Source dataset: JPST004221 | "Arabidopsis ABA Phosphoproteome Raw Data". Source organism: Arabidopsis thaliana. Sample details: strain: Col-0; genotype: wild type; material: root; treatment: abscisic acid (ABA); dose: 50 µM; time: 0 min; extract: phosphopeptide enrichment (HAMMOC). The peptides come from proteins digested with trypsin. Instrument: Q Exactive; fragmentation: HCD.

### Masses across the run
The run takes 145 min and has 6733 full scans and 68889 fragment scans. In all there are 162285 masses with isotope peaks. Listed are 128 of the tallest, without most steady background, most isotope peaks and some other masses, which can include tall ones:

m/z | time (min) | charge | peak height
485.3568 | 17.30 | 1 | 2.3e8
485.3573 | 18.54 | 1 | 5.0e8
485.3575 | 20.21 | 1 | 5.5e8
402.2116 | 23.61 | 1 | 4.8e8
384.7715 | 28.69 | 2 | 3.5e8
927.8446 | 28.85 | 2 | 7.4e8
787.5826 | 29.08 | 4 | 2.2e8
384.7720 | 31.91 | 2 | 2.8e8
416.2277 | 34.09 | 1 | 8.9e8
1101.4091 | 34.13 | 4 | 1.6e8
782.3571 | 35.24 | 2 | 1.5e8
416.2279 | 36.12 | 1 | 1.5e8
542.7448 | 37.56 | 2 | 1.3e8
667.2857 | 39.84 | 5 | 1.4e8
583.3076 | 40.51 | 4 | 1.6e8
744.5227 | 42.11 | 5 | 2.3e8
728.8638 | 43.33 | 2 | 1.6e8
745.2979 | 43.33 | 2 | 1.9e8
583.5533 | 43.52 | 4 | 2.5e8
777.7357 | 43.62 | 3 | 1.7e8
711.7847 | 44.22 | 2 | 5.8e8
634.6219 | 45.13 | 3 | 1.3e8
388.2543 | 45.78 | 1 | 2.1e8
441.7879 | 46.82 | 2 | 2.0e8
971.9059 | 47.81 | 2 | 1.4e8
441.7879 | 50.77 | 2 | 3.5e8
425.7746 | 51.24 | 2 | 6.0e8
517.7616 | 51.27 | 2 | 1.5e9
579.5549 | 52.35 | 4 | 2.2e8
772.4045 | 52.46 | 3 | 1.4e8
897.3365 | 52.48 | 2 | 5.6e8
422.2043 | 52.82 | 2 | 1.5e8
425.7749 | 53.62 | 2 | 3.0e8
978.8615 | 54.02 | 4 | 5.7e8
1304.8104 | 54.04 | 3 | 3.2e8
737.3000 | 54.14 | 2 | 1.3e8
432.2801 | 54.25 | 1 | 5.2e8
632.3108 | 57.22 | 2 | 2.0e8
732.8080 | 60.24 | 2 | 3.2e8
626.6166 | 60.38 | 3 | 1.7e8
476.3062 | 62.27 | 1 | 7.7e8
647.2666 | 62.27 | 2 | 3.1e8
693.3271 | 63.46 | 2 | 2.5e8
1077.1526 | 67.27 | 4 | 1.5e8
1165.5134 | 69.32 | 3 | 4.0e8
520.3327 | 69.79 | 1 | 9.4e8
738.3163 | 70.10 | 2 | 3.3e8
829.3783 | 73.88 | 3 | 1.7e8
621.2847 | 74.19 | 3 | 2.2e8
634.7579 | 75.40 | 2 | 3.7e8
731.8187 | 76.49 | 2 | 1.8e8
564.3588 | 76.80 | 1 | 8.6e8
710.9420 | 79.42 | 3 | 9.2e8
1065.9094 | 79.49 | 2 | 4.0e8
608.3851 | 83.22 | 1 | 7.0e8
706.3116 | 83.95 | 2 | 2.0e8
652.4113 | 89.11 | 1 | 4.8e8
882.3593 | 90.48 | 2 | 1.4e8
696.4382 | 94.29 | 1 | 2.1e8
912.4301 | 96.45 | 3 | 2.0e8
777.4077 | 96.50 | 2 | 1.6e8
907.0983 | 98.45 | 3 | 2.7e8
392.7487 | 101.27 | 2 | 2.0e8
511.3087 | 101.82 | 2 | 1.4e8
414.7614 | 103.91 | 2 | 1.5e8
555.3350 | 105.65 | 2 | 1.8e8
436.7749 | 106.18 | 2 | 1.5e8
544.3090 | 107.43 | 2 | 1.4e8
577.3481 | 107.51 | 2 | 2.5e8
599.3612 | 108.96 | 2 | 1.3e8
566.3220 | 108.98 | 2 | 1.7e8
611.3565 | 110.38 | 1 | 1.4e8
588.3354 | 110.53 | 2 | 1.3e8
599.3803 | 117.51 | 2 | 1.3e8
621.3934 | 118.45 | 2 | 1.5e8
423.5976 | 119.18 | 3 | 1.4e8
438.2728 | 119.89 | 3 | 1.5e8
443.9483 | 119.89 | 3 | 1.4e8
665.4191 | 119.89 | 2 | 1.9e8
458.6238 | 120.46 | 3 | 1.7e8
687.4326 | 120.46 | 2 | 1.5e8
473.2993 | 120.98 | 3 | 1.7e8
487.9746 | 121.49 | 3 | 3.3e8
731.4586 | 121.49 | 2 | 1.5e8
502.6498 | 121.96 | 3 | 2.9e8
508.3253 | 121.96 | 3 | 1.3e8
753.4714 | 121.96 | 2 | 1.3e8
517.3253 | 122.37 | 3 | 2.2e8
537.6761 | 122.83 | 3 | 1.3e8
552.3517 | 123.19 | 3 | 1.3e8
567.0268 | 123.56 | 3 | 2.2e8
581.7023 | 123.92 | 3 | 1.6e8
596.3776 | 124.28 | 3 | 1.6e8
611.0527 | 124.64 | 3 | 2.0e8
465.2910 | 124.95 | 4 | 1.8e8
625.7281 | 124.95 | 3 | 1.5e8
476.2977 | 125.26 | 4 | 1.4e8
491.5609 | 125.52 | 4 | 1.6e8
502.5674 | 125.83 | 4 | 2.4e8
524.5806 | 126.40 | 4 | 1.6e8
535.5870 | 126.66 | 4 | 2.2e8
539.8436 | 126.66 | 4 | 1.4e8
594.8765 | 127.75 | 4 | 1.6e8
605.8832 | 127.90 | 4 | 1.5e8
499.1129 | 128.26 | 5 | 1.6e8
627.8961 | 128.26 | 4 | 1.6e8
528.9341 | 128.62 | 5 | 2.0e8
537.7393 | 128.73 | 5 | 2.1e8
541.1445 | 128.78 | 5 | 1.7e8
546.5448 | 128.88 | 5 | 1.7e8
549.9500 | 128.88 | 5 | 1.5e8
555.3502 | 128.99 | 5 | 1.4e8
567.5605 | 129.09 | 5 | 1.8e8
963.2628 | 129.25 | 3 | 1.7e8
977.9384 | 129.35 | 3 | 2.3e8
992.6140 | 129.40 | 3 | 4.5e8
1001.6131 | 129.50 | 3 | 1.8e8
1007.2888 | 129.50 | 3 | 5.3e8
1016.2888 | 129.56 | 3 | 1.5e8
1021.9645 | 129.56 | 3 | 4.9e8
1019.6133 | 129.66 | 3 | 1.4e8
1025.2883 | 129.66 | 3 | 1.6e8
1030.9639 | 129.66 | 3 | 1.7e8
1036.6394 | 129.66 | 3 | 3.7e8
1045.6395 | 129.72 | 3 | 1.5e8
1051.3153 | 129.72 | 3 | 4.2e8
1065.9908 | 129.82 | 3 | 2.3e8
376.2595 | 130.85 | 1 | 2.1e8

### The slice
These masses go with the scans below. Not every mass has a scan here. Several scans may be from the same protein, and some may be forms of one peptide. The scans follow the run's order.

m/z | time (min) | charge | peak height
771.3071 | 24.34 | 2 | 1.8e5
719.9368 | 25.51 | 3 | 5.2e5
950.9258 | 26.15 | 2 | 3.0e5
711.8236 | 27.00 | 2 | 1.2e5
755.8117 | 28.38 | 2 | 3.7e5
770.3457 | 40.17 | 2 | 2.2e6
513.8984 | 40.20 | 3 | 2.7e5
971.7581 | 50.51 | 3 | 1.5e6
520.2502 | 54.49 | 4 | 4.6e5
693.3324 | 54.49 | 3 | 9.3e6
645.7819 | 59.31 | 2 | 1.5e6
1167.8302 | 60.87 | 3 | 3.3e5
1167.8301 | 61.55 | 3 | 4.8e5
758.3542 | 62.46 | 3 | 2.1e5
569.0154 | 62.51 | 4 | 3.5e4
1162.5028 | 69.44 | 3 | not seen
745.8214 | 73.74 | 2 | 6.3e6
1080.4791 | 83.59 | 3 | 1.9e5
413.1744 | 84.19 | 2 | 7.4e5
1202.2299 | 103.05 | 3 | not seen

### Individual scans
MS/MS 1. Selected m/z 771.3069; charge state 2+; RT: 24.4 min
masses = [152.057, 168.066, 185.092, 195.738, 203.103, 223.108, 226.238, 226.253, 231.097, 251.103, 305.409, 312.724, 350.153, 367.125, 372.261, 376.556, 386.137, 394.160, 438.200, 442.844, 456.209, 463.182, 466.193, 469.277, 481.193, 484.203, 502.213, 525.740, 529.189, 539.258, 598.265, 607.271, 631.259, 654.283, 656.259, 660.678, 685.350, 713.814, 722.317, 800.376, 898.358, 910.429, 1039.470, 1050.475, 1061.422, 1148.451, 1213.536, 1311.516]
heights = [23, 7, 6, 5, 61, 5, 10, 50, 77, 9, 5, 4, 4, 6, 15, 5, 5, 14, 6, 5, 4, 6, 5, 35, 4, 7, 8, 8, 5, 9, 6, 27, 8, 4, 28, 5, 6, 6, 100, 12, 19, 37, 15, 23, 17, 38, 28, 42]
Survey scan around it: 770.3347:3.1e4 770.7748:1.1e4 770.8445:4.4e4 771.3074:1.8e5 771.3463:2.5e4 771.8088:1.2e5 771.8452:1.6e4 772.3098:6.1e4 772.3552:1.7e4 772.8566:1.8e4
Putative peptide: TEYSYDEDS(+79.97)PKK (confidence 0.99)
Source protein: Protein MID1-COMPLEMENTING ACTIVITY 1 (MCA1, Q8L7E9)
Labelled peaks: 722.317 precursor-98^2, 231.097 b2, 203.103 a2, 1311.516 y10, 1148.451 y9, 656.259 y10^2, 1213.536 y10-98, 607.271 y10-98^2, 1050.475 y9-98, 898.358 y7, 1061.422 y8, 372.261 y3, 394.160 b3, 800.376 y7-98, 539.258 y4, 251.103 int YS, 525.740 y9-98^2, 685.350 y6-98, 463.182 b4-18, 223.108 int YS-28, 529.189 int YSYD, 654.283 y5, 481.193 b4

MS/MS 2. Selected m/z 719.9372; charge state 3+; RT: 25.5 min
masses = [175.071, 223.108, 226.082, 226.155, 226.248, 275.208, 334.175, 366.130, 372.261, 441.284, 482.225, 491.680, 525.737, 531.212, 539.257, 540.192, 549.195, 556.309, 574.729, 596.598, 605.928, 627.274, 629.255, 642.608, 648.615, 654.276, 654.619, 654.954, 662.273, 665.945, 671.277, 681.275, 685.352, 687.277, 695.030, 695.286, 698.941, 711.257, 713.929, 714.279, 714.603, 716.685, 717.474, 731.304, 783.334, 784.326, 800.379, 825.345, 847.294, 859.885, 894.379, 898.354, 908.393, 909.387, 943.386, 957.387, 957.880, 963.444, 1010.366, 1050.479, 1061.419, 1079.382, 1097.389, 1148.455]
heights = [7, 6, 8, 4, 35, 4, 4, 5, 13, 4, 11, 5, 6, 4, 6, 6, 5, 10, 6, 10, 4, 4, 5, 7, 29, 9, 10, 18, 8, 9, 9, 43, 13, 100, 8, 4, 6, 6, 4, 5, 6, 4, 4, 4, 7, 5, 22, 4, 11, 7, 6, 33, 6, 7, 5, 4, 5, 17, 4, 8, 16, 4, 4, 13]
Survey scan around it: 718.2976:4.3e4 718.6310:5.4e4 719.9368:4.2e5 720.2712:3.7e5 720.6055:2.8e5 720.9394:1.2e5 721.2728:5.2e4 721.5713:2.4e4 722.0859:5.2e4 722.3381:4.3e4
Against scan 1, the neutral mass is about 616.19 Da heavier. The peaks in common include scan 1's y3, y4, y5, y7, y8 and y9. Moved by the same mass: that scan's b2 to 847.294 (b7 here), b3 to 1010.366 (b8 here), b4 to 1097.389 (b9 here).
Putative peptide: SSS(+79.97)M(+15.99)KTEYSYDEDS(+79.97)PKK (confidence 0.90); alternatively SSSM(+15.99)KT(+79.97)EYSYDEDS(+79.97)PKK (confidence 0.05)
These differ only in where the modification sits.
Source protein: Protein MID1-COMPLEMENTING ACTIVITY 1 (MCA1, Q8L7E9)
Labelled peaks, assuming the first: 687.277 precursor-98^3, 898.354 y7, 800.379 y7-98, 963.444 y8-98, 1061.419 y8, 1148.455 y9, 372.261 y3, 685.352 y6-98, 847.294 b7, 482.225 y8-98^2, 556.309 y5-98, 654.276 y5, 1050.479 y9-98, 859.885 y14-98^2, 783.334 y6, 175.071 b2, 539.257 y4, 525.737 y9-98^2, 540.192 b9-18^2, 574.729 y9^2, 366.130 int SYD, 943.386 y15-98^2, 549.195 b9^2, 1079.382 b9-18, 226.155 int PK, 1097.389 b9, 531.212 y8^2, 1010.366 b8, 275.208 y2, 441.284 y4-98, 713.929 precursor-18^3

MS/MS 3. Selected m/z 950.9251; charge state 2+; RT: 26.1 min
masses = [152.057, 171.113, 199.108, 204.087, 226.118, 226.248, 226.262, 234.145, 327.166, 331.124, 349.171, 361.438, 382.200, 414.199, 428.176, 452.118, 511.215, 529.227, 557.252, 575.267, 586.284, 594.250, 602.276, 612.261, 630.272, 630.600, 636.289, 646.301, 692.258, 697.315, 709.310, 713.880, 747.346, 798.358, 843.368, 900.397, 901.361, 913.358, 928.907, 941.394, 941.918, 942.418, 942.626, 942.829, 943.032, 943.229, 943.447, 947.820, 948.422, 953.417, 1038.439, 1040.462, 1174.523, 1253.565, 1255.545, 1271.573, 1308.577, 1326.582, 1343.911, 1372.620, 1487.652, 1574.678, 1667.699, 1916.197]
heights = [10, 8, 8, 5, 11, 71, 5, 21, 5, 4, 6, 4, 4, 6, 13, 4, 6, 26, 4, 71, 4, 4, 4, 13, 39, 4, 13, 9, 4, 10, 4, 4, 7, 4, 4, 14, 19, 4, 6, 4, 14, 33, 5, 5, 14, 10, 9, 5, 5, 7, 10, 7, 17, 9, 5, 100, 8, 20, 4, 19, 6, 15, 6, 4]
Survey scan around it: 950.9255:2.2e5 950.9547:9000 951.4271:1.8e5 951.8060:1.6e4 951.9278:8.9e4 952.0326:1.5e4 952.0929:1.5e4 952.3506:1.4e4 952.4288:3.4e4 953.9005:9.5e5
Putative peptide: TPQSDTPPESNTAPEDSK (confidence 0.99)
Source protein: Temperature-induced lipocalin-1 (TIL, Q9FGT8)
Labelled peaks: 1271.573 y12, 575.267 y5, 630.272 b6, 942.418 precursor-17^2, 529.227 b5, 234.145 y2, 1326.582 b13, 1372.620 y13, 1174.523 y11, 1574.678 y15, 941.918 precursor-18^2, 900.397 y17^2, 612.261 b6-18, 428.176 int PQSD, 636.289 y12^2, 226.118 int PQ, 1253.565 y12-18, 646.301 y6, 171.113 a2, 199.108 b2, 1308.577 b13-18, 747.346 y7, 953.417 b9, 1040.462 b10, 1487.652 y14, 1667.699 b16, 511.215 b5-18, 349.171 y3, 414.199 b4, 327.166 b3, 1255.545 b12, 948.422 y9, 709.310 b7-18, 331.124 int QSD, 557.252 y5-18, 602.276 a6

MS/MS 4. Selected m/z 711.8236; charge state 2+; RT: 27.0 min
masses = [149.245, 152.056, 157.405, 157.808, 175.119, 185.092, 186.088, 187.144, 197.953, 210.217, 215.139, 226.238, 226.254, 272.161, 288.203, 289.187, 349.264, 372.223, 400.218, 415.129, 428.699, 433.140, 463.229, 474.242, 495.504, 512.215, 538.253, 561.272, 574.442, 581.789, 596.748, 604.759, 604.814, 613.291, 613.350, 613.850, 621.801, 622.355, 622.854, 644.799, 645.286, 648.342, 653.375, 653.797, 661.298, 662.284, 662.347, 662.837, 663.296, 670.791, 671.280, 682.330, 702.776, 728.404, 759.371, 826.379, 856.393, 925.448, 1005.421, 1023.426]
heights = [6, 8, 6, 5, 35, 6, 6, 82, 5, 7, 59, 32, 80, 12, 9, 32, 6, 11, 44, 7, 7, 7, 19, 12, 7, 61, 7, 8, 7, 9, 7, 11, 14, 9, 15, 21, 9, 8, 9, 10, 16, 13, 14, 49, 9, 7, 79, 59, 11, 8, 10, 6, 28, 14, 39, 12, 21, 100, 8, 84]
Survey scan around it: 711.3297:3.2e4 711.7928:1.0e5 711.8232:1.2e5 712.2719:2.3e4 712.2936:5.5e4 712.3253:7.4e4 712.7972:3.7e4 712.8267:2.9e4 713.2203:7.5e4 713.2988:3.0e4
Putative peptide: TLGQPS(+79.97)PTSGQNR (confidence 0.99)
Source protein: Rho GTPase-activating protein REN1 (REN1, F4JQZ3)
Labelled peaks: 925.448 y9-98, 1023.426 y9, 187.144 a2, 512.215 y9^2, 215.139 b2, 662.837 precursor-98^2, 400.218 b4, 759.371 y7, 175.119 y1, 463.229 y9-98^2, 272.161 b3, 474.242 y4, 604.759 y11^2, 372.223 a4, 661.298 y12^2, 561.272 y5, 1005.421 y9-18, 186.088 int GQ

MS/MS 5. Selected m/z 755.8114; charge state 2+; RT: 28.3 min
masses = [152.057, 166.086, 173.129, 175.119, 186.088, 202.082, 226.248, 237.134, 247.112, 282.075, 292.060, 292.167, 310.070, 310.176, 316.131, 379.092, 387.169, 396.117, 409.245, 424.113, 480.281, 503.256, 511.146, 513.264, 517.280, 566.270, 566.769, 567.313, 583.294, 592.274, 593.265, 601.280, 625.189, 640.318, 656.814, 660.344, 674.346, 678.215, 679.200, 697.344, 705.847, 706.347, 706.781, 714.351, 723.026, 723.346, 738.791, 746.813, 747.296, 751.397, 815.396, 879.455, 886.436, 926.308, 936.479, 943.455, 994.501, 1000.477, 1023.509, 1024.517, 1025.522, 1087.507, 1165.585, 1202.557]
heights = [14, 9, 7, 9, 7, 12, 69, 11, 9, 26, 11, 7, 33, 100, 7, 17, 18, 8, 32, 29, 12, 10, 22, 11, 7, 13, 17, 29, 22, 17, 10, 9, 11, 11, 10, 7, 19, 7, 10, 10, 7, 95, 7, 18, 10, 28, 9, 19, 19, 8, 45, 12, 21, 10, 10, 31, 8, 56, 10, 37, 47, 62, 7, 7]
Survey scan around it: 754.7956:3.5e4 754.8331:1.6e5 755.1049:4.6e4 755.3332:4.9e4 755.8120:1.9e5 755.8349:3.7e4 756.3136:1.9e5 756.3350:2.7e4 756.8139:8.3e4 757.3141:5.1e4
Putative peptide: C(+47.98)SANSGGATM(+15.99)SAVYK (confidence 0.85)
Source protein: Ferredoxin-3, chloroplastic (FD3, Q9ZQG8)
Labelled peaks: 310.176 y2, 1087.507 y11, 1000.477 y10, 815.396 y7, 310.070 b3, 409.245 y3, 943.455 y9, 424.113 b4, 567.313 y5, 282.075 a3, 511.146 b5, 886.436 y8, 747.296 precursor-17^2, 714.351 y6, 592.274 y12-18^2, 202.082 int NS, 879.455 y9-64, 480.281 y4, 625.189 b7, 292.060 b3-18, 679.200 b8-17, 1023.509 y11-64, 936.479 y10-64, 601.280 y12^2, 751.397 y7-64, 396.117 a4, 292.167 y2-18, 186.088 int AN, 678.215 b8-18

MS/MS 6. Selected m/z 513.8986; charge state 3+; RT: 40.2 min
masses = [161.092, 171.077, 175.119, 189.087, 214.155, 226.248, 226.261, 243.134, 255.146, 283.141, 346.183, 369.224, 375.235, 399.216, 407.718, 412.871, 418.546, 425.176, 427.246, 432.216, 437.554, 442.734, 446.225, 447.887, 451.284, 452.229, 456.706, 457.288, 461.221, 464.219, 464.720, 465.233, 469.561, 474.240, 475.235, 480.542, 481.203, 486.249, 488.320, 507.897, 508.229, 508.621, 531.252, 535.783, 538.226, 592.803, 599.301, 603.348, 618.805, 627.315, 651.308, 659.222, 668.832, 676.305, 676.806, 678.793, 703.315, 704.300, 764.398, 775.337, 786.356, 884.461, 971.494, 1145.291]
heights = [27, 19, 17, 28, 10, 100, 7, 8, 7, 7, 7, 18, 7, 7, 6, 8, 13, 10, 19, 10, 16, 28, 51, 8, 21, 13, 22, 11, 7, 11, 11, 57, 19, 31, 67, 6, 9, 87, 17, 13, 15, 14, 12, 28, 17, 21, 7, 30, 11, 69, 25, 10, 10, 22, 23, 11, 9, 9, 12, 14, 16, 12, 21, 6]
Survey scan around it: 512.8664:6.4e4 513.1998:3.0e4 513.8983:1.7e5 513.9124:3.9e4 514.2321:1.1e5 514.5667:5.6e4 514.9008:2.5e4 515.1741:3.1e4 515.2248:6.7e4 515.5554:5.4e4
Putative peptide: STS(+79.97)NVSSGHDLLSR (confidence 0.98)
Source protein: Protein MID1-COMPLEMENTING ACTIVITY 1 (MCA1, Q8L7E9)
Labelled peaks: 486.249 y9^2, 627.315 y12-98^2, 603.348 y5, 535.783 y10^2, 442.734 y8^2, 189.087 b2, 161.092 a2, 676.806 y12^2 13C, 676.305 y12^2, 592.803 y11^2, 971.494 y9, 171.077 b2-18, 175.119 y1, 488.320 y4, 508.229 precursor-17^3, 507.897 precursor-18^3, 884.461 y8, 399.216 y7^2, 375.235 y3

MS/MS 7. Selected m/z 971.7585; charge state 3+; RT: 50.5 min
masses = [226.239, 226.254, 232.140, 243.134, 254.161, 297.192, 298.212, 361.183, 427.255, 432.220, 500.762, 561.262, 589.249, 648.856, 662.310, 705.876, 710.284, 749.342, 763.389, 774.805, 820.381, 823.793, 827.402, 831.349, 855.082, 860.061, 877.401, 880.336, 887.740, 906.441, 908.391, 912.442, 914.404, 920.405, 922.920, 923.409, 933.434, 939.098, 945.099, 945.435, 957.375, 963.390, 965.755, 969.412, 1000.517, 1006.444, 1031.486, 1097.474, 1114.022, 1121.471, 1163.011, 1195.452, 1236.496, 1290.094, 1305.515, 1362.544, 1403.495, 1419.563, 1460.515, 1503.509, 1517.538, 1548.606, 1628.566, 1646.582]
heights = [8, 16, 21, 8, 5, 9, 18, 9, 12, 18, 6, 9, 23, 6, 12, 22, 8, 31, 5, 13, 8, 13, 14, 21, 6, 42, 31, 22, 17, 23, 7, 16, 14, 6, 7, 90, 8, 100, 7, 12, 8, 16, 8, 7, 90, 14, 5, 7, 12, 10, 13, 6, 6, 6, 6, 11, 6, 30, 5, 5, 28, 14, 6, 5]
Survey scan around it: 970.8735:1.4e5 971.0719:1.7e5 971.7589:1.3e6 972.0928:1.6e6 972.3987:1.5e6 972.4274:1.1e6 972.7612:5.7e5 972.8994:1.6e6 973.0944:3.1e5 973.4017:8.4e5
Putative peptide: GPT(+79.97)PRPS(+79.97)NYEEDGGPAKPTAAGTAAGAGR (confidence 0.50); alternatively GPT(+79.97)PRPSNY(+79.97)EEDGGPAKPTAAGTAAGAGR (confidence 0.10)
These differ only in where the modification sits.
Source protein: Auxin efflux carrier component 1 (PIN1, Q9C6B8), if the peptide is right
Labelled peaks, assuming the first: 939.098 precursor-98^3, 1000.517 y12, 860.061 y26^3, 589.249 b5, 705.876 y17^2, 232.140 y2, 1163.011 y24^2, 1114.022 y24-98^2, 297.192 int PAK, 957.375 b17^2, 965.755 precursor-18^3, 908.391 b17-98^2, 500.762 y12^2, 648.856 y15^2, 920.405 y27^3, 763.389 y18^2, 1503.509 b12

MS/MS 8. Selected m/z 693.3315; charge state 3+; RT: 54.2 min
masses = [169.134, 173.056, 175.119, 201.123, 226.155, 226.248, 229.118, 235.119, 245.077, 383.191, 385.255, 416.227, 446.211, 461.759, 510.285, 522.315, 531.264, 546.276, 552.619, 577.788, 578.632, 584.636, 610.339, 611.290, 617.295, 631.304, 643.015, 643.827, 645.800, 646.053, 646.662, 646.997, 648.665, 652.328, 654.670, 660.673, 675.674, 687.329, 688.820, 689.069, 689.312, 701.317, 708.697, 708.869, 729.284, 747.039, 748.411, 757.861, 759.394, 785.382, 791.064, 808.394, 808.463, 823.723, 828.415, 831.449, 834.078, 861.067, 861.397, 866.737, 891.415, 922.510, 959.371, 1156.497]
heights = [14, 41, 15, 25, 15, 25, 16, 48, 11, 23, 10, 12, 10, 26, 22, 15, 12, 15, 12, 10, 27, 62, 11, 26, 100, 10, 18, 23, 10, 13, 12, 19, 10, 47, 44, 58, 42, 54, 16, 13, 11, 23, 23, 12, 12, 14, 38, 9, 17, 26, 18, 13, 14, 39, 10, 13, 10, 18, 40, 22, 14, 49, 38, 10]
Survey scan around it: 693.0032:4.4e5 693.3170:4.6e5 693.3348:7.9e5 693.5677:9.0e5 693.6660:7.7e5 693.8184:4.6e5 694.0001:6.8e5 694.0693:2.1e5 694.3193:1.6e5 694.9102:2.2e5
Putative peptide: EVPHTLPTTLGS(+79.97)PHQNNR (confidence 0.90)
Source protein: Calcium-transporting ATPase (AT9943_LOCUS11640, A0A7G2EQT2)
Labelled peaks: 617.295 y16^3, 660.673 precursor-98^3, 687.329 precursor-18^3, 652.328 y12-98^2, 201.123 a2, 701.317 y12^2, 383.191 y6^2, 759.394 y14-98^2, 229.118 b2, 175.119 y1, 891.415 y8-98, 531.264 y4, 708.869 y13-98^2, 446.211 y8-98^2, 757.861 y13^2

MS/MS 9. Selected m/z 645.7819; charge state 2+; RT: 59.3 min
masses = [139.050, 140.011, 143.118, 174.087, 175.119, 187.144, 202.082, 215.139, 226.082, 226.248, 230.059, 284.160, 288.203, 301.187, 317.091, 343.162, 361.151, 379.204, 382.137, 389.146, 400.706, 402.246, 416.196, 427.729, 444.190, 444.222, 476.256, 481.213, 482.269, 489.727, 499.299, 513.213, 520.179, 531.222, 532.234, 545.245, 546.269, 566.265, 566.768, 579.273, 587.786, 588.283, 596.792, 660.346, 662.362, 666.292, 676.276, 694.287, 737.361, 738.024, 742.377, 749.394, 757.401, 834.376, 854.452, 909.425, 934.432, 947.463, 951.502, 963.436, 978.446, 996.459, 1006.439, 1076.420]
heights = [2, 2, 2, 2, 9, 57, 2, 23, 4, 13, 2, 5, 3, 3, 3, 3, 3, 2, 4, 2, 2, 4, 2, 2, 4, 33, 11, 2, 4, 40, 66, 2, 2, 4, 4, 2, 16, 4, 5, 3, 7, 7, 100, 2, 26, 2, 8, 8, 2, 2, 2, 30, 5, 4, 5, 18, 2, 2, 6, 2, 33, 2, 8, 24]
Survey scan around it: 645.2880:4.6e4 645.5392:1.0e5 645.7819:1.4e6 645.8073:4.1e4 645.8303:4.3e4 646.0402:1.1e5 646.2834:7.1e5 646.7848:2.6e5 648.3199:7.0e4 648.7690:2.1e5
Putative peptide: TLS(+79.97)C(+57.02)SYPNLR (confidence 0.99)
Source protein: Protein MID1-COMPLEMENTING ACTIVITY 1 (MCA1, Q8L7E9)
Labelled peaks: 596.792 precursor-98^2, 499.299 y4, 187.144 a2, 489.727 y8-98^2, 978.446 y8-98, 749.394 y6, 662.362 y5, 1076.420 y8, 215.139 b2, 909.425 y7, 546.269 y9-98^2, 175.119 y1, 694.287 b6-98, 284.160 b3-98, 531.222 b5-98, 382.137 b3, 402.246 y3, 444.190 b4-98, 482.269 y4-17, 288.203 y2

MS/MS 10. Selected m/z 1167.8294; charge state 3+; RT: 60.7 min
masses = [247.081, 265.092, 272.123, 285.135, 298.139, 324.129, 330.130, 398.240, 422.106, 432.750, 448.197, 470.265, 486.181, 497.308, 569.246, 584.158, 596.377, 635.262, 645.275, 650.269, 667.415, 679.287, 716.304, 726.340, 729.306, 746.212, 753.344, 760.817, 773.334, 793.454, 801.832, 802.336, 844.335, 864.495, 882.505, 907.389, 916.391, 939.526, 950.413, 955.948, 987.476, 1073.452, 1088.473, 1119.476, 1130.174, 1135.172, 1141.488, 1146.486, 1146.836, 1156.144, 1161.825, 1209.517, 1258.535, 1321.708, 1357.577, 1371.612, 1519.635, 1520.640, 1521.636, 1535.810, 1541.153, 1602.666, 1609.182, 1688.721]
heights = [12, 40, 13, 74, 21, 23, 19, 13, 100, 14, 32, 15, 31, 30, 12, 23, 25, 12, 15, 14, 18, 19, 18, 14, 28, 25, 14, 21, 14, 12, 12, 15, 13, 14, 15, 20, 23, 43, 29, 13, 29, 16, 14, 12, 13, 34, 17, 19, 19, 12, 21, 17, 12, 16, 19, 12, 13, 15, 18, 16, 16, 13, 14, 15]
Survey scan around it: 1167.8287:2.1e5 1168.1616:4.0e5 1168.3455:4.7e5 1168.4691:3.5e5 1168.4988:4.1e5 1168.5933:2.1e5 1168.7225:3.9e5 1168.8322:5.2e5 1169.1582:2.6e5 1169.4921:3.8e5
Putative peptide: FHYQSGGSGGGGGAHYPAPNPGM(+15.99)FS(+79.97)PNTGGGGGTAAK (confidence 0.60)
Source protein: Auxin efflux carrier component 1 (PIN1, Q9C6B8), if the peptide is right
Labelled peaks: 285.135 b2, 1135.172 precursor-98^3, 448.197 b3, 987.476 y12, 950.413 b20^2, 760.817 b16^2, 1161.825 precursor-18^3, 907.389 y19^2, 1357.577 b15, 679.287 b15^2, 1521.636 b16 13C, 1141.488 y23^2, 1688.721 b18, 1520.640 b16, 802.336 y17^2 13C, 645.275 b5-18, 1609.182 y35^2, 1602.666 y17, 801.832 y17^2

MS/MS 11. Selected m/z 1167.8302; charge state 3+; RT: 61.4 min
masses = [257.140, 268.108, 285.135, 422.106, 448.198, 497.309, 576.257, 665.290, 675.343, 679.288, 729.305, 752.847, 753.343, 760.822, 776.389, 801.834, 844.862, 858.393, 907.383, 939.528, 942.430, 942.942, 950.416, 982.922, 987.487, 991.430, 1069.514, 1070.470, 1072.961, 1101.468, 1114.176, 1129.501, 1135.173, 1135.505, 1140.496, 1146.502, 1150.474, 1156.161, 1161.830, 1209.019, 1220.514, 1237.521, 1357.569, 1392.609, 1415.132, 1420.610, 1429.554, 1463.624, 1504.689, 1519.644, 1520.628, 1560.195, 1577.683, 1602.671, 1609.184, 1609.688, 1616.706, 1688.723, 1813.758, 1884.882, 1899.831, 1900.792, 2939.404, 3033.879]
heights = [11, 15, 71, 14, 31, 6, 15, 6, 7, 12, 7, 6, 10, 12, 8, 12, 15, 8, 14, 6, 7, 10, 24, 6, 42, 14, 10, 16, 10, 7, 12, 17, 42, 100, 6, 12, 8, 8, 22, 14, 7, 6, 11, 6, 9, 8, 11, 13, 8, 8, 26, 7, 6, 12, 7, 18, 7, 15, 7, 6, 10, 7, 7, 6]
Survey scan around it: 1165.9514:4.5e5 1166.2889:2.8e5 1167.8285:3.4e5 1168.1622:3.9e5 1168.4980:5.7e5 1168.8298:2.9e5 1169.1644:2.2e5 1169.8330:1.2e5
Putative peptide: FHYQSGGSGGGGGAHYPAPNPGM(+15.99)FS(+79.97)PNTGGGGGTAAK (confidence 0.90)
Source protein: Auxin efflux carrier component 1 (PIN1, Q9C6B8)
Labelled peaks: 1135.505 precursor-98^3 13C, 285.135 b2, 1135.173 precursor-98^3, 987.487 y12, 448.198 b3, 1520.628 b16, 950.416 b20^2, 1161.830 precursor-18^3, 1609.688 y35^2 13C, 844.862 b18^2, 576.257 b4, 1688.723 b18, 991.430 y21^2, 1209.019 b25-98^2, 907.383 y19^2, 1463.624 y33^2, 801.834 y17^2, 1146.502 precursor-64^3, 760.822 b16^2, 1602.671 y17, 679.288 b15^2, 257.140 a2, 1357.569 b15, 1899.831 b20, 1072.961 y22^2, 753.343 y17-98^2 13C, 776.389 y10, 858.393 y19-98^2, 1504.689 y17-98, 1609.184 y35^2, 1220.514 b14, 1813.758 y19, 675.343 y9, 942.430 y21-98^2, 1560.195 y35-98^2, 752.847 y17-98^2, 982.922 y21-17^2

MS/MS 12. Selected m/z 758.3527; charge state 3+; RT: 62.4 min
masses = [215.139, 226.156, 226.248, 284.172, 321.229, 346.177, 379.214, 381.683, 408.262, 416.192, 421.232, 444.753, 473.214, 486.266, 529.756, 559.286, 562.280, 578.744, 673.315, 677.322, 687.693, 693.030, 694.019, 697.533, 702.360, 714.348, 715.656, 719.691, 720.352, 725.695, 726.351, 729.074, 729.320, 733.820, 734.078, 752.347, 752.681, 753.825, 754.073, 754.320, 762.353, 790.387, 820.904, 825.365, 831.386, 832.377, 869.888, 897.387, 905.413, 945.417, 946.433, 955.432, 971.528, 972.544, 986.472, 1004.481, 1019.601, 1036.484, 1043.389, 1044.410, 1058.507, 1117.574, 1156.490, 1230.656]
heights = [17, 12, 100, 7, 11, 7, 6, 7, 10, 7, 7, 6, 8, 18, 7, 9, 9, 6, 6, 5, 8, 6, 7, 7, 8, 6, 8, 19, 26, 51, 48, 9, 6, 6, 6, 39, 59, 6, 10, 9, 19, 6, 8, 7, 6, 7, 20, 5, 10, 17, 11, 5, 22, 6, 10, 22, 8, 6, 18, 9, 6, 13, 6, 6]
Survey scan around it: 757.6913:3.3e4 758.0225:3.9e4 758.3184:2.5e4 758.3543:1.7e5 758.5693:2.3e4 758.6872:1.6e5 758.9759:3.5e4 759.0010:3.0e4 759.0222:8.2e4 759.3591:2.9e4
Putative peptide: KPLS(+79.97)PVTSNILNS(+79.97)PEDHHK (confidence 0.98)
Source protein: 65-kDa microtubule-associated protein 4 (MAP65-4, Q9LZY0)
Labelled peaks: 752.681 precursor-17^3, 725.695 precursor-98^3, 752.347 precursor-18^3, 1004.481 b9, 762.353 y6, 1043.389 y8, 945.417 y8-98, 1117.574 b10, 226.156 b2, 321.229 b3-18, 408.262 b4-98, 986.472 b9-18, 559.286 b10^2, 702.360 b6, 1019.601 b10-98, 473.214 y8-98^2, 715.656 y18^3, 416.192 y7-98^2, 529.756 y9-98^2, 381.683 y6^2, 421.232 y3, 284.172 y2, 1058.507 y9-98, 831.386 y7-98, 1156.490 y9, 578.744 y9^2, 1230.656 b11

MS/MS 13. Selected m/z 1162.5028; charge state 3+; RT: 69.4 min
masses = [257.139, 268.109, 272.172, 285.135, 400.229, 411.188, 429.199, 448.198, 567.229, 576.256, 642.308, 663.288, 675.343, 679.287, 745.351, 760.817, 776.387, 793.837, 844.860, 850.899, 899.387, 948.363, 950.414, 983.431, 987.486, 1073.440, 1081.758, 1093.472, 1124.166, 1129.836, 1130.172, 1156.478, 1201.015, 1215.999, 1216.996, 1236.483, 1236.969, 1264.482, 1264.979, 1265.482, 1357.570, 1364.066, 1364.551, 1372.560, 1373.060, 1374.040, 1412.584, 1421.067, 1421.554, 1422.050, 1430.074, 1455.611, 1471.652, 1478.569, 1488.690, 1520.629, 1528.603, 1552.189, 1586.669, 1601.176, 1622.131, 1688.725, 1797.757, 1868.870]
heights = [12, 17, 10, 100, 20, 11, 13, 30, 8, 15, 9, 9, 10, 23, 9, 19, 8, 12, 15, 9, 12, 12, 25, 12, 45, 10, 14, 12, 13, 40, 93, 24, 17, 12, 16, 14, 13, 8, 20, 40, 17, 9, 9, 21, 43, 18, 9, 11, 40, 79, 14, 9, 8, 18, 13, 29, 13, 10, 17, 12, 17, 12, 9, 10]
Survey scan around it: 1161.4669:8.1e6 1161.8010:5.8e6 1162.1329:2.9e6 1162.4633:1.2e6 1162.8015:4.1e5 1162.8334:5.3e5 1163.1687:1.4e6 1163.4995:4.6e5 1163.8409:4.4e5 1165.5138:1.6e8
Compared with scan 11, this peptide measures about 15.98 Da lighter. Shared peaks include that scan's b16, b16^2, b18, b18^2, b20^2, y9, y10 and y12. Moved by the same mass, divided by the ion's charge: scan 11's y17 to 1586.669, y17^2 to 793.837, y19 to 1797.757, y19^2 to 899.387, y21^2 to 983.431.
Putative peptide: FHYQSGGSGGGGGAHYPAPNPGMFS(+79.97)PNTGGGGGTAAK (confidence 0.90)
Source protein: Auxin efflux carrier component 1 (PIN1, Q9C6B8)
Labelled peaks: 285.135 b2, 1130.172 precursor-98^3 13C, 987.486 y12, 1129.836 precursor-98^3, 448.198 b3, 1520.629 b16, 950.414 b20^2, 679.287 b15^2, 760.817 b16^2, 1201.015 b25-98^2, 1586.669 y17, 1357.570 b15, 576.256 b4, 844.860 b18^2, 1488.690 y17-98, 983.431 y21^2, 257.139 a2, 1601.176 y35^2, 793.837 y17^2, 1688.725 b18, 899.387 y19^2, 1552.189 y35-98^2, 675.343 y9, 1797.757 y19, 1455.611 y33^2, 663.288 b5, 776.387 y10

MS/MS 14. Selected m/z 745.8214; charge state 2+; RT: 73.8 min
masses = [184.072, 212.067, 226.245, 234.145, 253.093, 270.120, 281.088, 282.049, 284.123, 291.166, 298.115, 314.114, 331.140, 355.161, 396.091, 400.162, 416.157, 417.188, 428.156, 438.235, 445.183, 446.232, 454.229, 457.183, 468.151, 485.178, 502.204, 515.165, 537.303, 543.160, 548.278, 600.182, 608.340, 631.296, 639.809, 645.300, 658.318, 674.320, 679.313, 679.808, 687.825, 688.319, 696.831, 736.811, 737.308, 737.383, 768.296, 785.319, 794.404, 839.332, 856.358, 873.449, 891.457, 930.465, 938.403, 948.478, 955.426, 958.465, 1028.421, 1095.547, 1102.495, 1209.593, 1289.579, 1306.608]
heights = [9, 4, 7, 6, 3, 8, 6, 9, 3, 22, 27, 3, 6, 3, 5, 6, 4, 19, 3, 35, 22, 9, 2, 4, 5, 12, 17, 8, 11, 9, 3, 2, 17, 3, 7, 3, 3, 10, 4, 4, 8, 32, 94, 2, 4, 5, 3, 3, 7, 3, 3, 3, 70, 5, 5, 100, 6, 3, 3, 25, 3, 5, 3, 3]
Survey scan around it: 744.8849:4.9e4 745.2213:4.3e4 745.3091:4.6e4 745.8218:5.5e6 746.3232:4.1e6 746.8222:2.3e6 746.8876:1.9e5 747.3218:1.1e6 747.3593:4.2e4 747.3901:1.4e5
Putative peptide: NS(+79.97)NFGPGEAVFGSK (confidence 0.99)
Source protein: Auxin efflux carrier component 1 (PIN1, Q9C6B8)
Labelled peaks: 948.478 y10, 696.831 precursor-98^2, 891.457 y9, 438.235 y4, 298.115 b3-98, 1095.547 y11, 445.183 b4-98, 291.166 y3, 608.340 y6, 502.204 b5-98, 537.303 y5, 543.160 b4, 282.049 b2, 446.232 y9^2, 184.072 b2-98, 515.165 a4, 794.404 y8, 639.809 y13-98^2, 234.145 y2, 955.426 b10-98, 737.383 y7, 396.091 b3, 930.465 y10-18, 1209.593 y12, 737.308 precursor-17^2, 548.278 y11^2, 873.449 y9-18, 355.161 int PGEA, 785.319 b8-98, 856.358 b9-98, 284.123 int PGE, 1102.495 b11-98, 600.182 b5, 736.811 precursor-18^2, 454.229 int PGEAV

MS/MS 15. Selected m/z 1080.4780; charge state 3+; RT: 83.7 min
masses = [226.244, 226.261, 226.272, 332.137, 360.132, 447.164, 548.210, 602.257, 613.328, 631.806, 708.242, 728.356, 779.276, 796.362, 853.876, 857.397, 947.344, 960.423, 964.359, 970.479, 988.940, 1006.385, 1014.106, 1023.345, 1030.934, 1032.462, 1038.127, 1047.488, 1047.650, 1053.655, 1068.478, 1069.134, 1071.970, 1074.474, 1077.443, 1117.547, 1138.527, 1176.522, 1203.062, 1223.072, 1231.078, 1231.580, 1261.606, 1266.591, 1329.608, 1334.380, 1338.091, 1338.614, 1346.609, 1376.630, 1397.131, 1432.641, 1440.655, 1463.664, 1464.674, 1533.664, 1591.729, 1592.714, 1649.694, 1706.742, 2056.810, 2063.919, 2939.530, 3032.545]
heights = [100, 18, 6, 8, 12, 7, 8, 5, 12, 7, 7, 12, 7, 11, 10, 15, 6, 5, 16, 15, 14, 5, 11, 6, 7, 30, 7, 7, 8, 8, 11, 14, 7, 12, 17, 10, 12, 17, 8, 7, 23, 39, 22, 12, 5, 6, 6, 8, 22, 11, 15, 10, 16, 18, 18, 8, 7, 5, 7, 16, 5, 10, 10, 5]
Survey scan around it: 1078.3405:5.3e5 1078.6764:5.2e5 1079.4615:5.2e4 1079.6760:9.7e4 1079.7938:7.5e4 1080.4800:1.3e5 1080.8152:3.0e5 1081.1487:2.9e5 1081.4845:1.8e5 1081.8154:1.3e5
Putative peptide: AGAC(+57.02)STC(+57.02)AGQIVSGNVDQSDGSFLEDSHLEK (confidence 0.99)
Source protein: Ferredoxin-3, chloroplastic (FD3, Q9ZQG8)
Labelled peaks: 1231.580 y23^2 13C, 1032.462 y19^2, 1231.078 y23^2, 1346.609 y25^2, 1261.606 y11, 1464.674 y13 13C, 1463.664 y13, 1077.443 b11, 1176.522 b12, 964.359 b10, 1440.655 y27^2, 1706.742 y15, 1397.131 y26^2, 970.479 y8, 857.397 y7, 988.940 y18^2, 1138.527 y21^2, 1074.474 precursor-18^3, 1266.591 y24^2, 613.328 y5, 728.356 y6, 360.132 b4, 796.362 y14^2, 1014.106 y28^3, 1376.630 y12, 853.876 y15^2, 1117.547 y9, 2063.919 y19, 548.210 b6, 1533.664 b16, 332.137 a4, 1591.729 y14, 447.164 b5, 708.242 b7, 779.276 b8, 1338.091 y25-17^2, 960.423 y17^2

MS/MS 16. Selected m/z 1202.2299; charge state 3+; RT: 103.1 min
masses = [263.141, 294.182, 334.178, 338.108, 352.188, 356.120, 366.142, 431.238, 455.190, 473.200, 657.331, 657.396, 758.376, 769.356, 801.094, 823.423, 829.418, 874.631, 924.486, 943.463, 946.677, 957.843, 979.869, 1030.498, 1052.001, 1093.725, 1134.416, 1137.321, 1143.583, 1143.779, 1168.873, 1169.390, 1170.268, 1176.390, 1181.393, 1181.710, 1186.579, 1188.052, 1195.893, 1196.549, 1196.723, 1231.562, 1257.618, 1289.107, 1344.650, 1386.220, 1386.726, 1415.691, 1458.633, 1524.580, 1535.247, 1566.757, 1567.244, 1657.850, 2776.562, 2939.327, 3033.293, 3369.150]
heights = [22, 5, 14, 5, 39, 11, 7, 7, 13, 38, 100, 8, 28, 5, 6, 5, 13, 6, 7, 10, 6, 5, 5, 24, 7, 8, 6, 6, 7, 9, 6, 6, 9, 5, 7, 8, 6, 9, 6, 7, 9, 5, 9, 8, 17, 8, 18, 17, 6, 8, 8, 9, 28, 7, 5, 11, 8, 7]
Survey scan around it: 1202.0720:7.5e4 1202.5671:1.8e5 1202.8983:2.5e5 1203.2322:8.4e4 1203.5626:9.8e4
Putative peptide: GGSGDVPPYDM(+15.99)GNNM(+15.99)PLTIGALASNLSNATPEQQR (confidence 0.90)
Source protein: Polyadenylate-binding protein 2 (PAB2, P42731)
Labelled peaks: 657.331 y5, 473.200 b6, 758.376 y6, 1030.498 y9, 1344.650 y12, 1415.691 y13, 829.418 y7, 455.190 b6-18, 356.120 b5-18, 943.463 y8, 1257.618 y11, 1566.757 y29^2, 1524.580 b15, 431.238 y3, 1143.583 y10, 1196.549 precursor-17^3, 294.182 int VPP

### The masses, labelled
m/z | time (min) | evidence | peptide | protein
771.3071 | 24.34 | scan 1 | TEYSYDEDS(+79.97)PKK | MCA1
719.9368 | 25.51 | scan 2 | SSS(+79.97)M(+15.99)KTEYSYDEDS(+79.97)PKK (site uncertain) | MCA1
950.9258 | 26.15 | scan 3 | TPQSDTPPESNTAPEDSK | TIL
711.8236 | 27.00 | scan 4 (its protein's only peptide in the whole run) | TLGQPS(+79.97)PTSGQNR | REN1 (rests on one peptide)
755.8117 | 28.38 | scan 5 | C(+47.98)SANSGGATM(+15.99)SAVYK | FD3
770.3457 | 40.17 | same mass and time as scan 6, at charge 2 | STS(+79.97)NVSSGHDLLSR | MCA1
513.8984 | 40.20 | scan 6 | STS(+79.97)NVSSGHDLLSR | MCA1
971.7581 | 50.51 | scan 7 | GPT(+79.97)PRPS(+79.97)NYEEDGGPAKPTAAGTAAGAGR (uncertain) | PIN1, if the peptide is right
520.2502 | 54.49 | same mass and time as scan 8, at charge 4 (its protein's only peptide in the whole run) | EVPHTLPTTLGS(+79.97)PHQNNR | Calcium-transporting ATPase (A0A7G2EQT2) (rests on one peptide)
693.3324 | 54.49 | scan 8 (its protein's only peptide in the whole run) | EVPHTLPTTLGS(+79.97)PHQNNR | Calcium-transporting ATPase (A0A7G2EQT2) (rests on one peptide)
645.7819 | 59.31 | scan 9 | TLS(+79.97)C(+57.02)SYPNLR | MCA1
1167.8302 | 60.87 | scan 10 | FHYQSGGSGGGGGAHYPAPNPGM(+15.99)FS(+79.97)PNTGGGGGTAAK (uncertain) | PIN1, if the peptide is right
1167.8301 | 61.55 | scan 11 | FHYQSGGSGGGGGAHYPAPNPGM(+15.99)FS(+79.97)PNTGGGGGTAAK | PIN1
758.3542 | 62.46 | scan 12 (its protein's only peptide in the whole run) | KPLS(+79.97)PVTSNILNS(+79.97)PEDHHK | MAP65-4 (rests on one peptide)
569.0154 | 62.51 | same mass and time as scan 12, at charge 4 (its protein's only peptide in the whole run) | KPLS(+79.97)PVTSNILNS(+79.97)PEDHHK | MAP65-4 (rests on one peptide)
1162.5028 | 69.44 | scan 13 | FHYQSGGSGGGGGAHYPAPNPGMFS(+79.97)PNTGGGGGTAAK | PIN1
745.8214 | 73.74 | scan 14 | NS(+79.97)NFGPGEAVFGSK | PIN1
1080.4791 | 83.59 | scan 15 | AGAC(+57.02)STC(+57.02)AGQIVSGNVDQSDGSFLEDSHLEK | FD3
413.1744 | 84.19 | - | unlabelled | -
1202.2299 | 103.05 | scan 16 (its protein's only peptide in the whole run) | GGSGDVPPYDM(+15.99)GNNM(+15.99)PLTIGALASNLSNATPEQQR | PAB2 (rests on one peptide)

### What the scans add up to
- Scans 1, 2, 6 and 9: 4 peptides of Protein MID1-COMPLEMENTING ACTIVITY 1 (MCA1, Q8L7E9). These scans cover residues 179-188, 251-267 and 276-289 of its 421 residues.
- Scans 5 and 15: 2 peptides of Ferredoxin-3, chloroplastic (FD3, Q9ZQG8). These scans cover residues 48-62 and 100-130 of its 155 residues.
- Scans 11, 13 and 14: 2 peptides of Auxin efflux carrier component 1 (PIN1, Q9C6B8). These scans cover residues 270-283 and 313-349 of its 622 residues. Scans 7 and 10 may belong here too.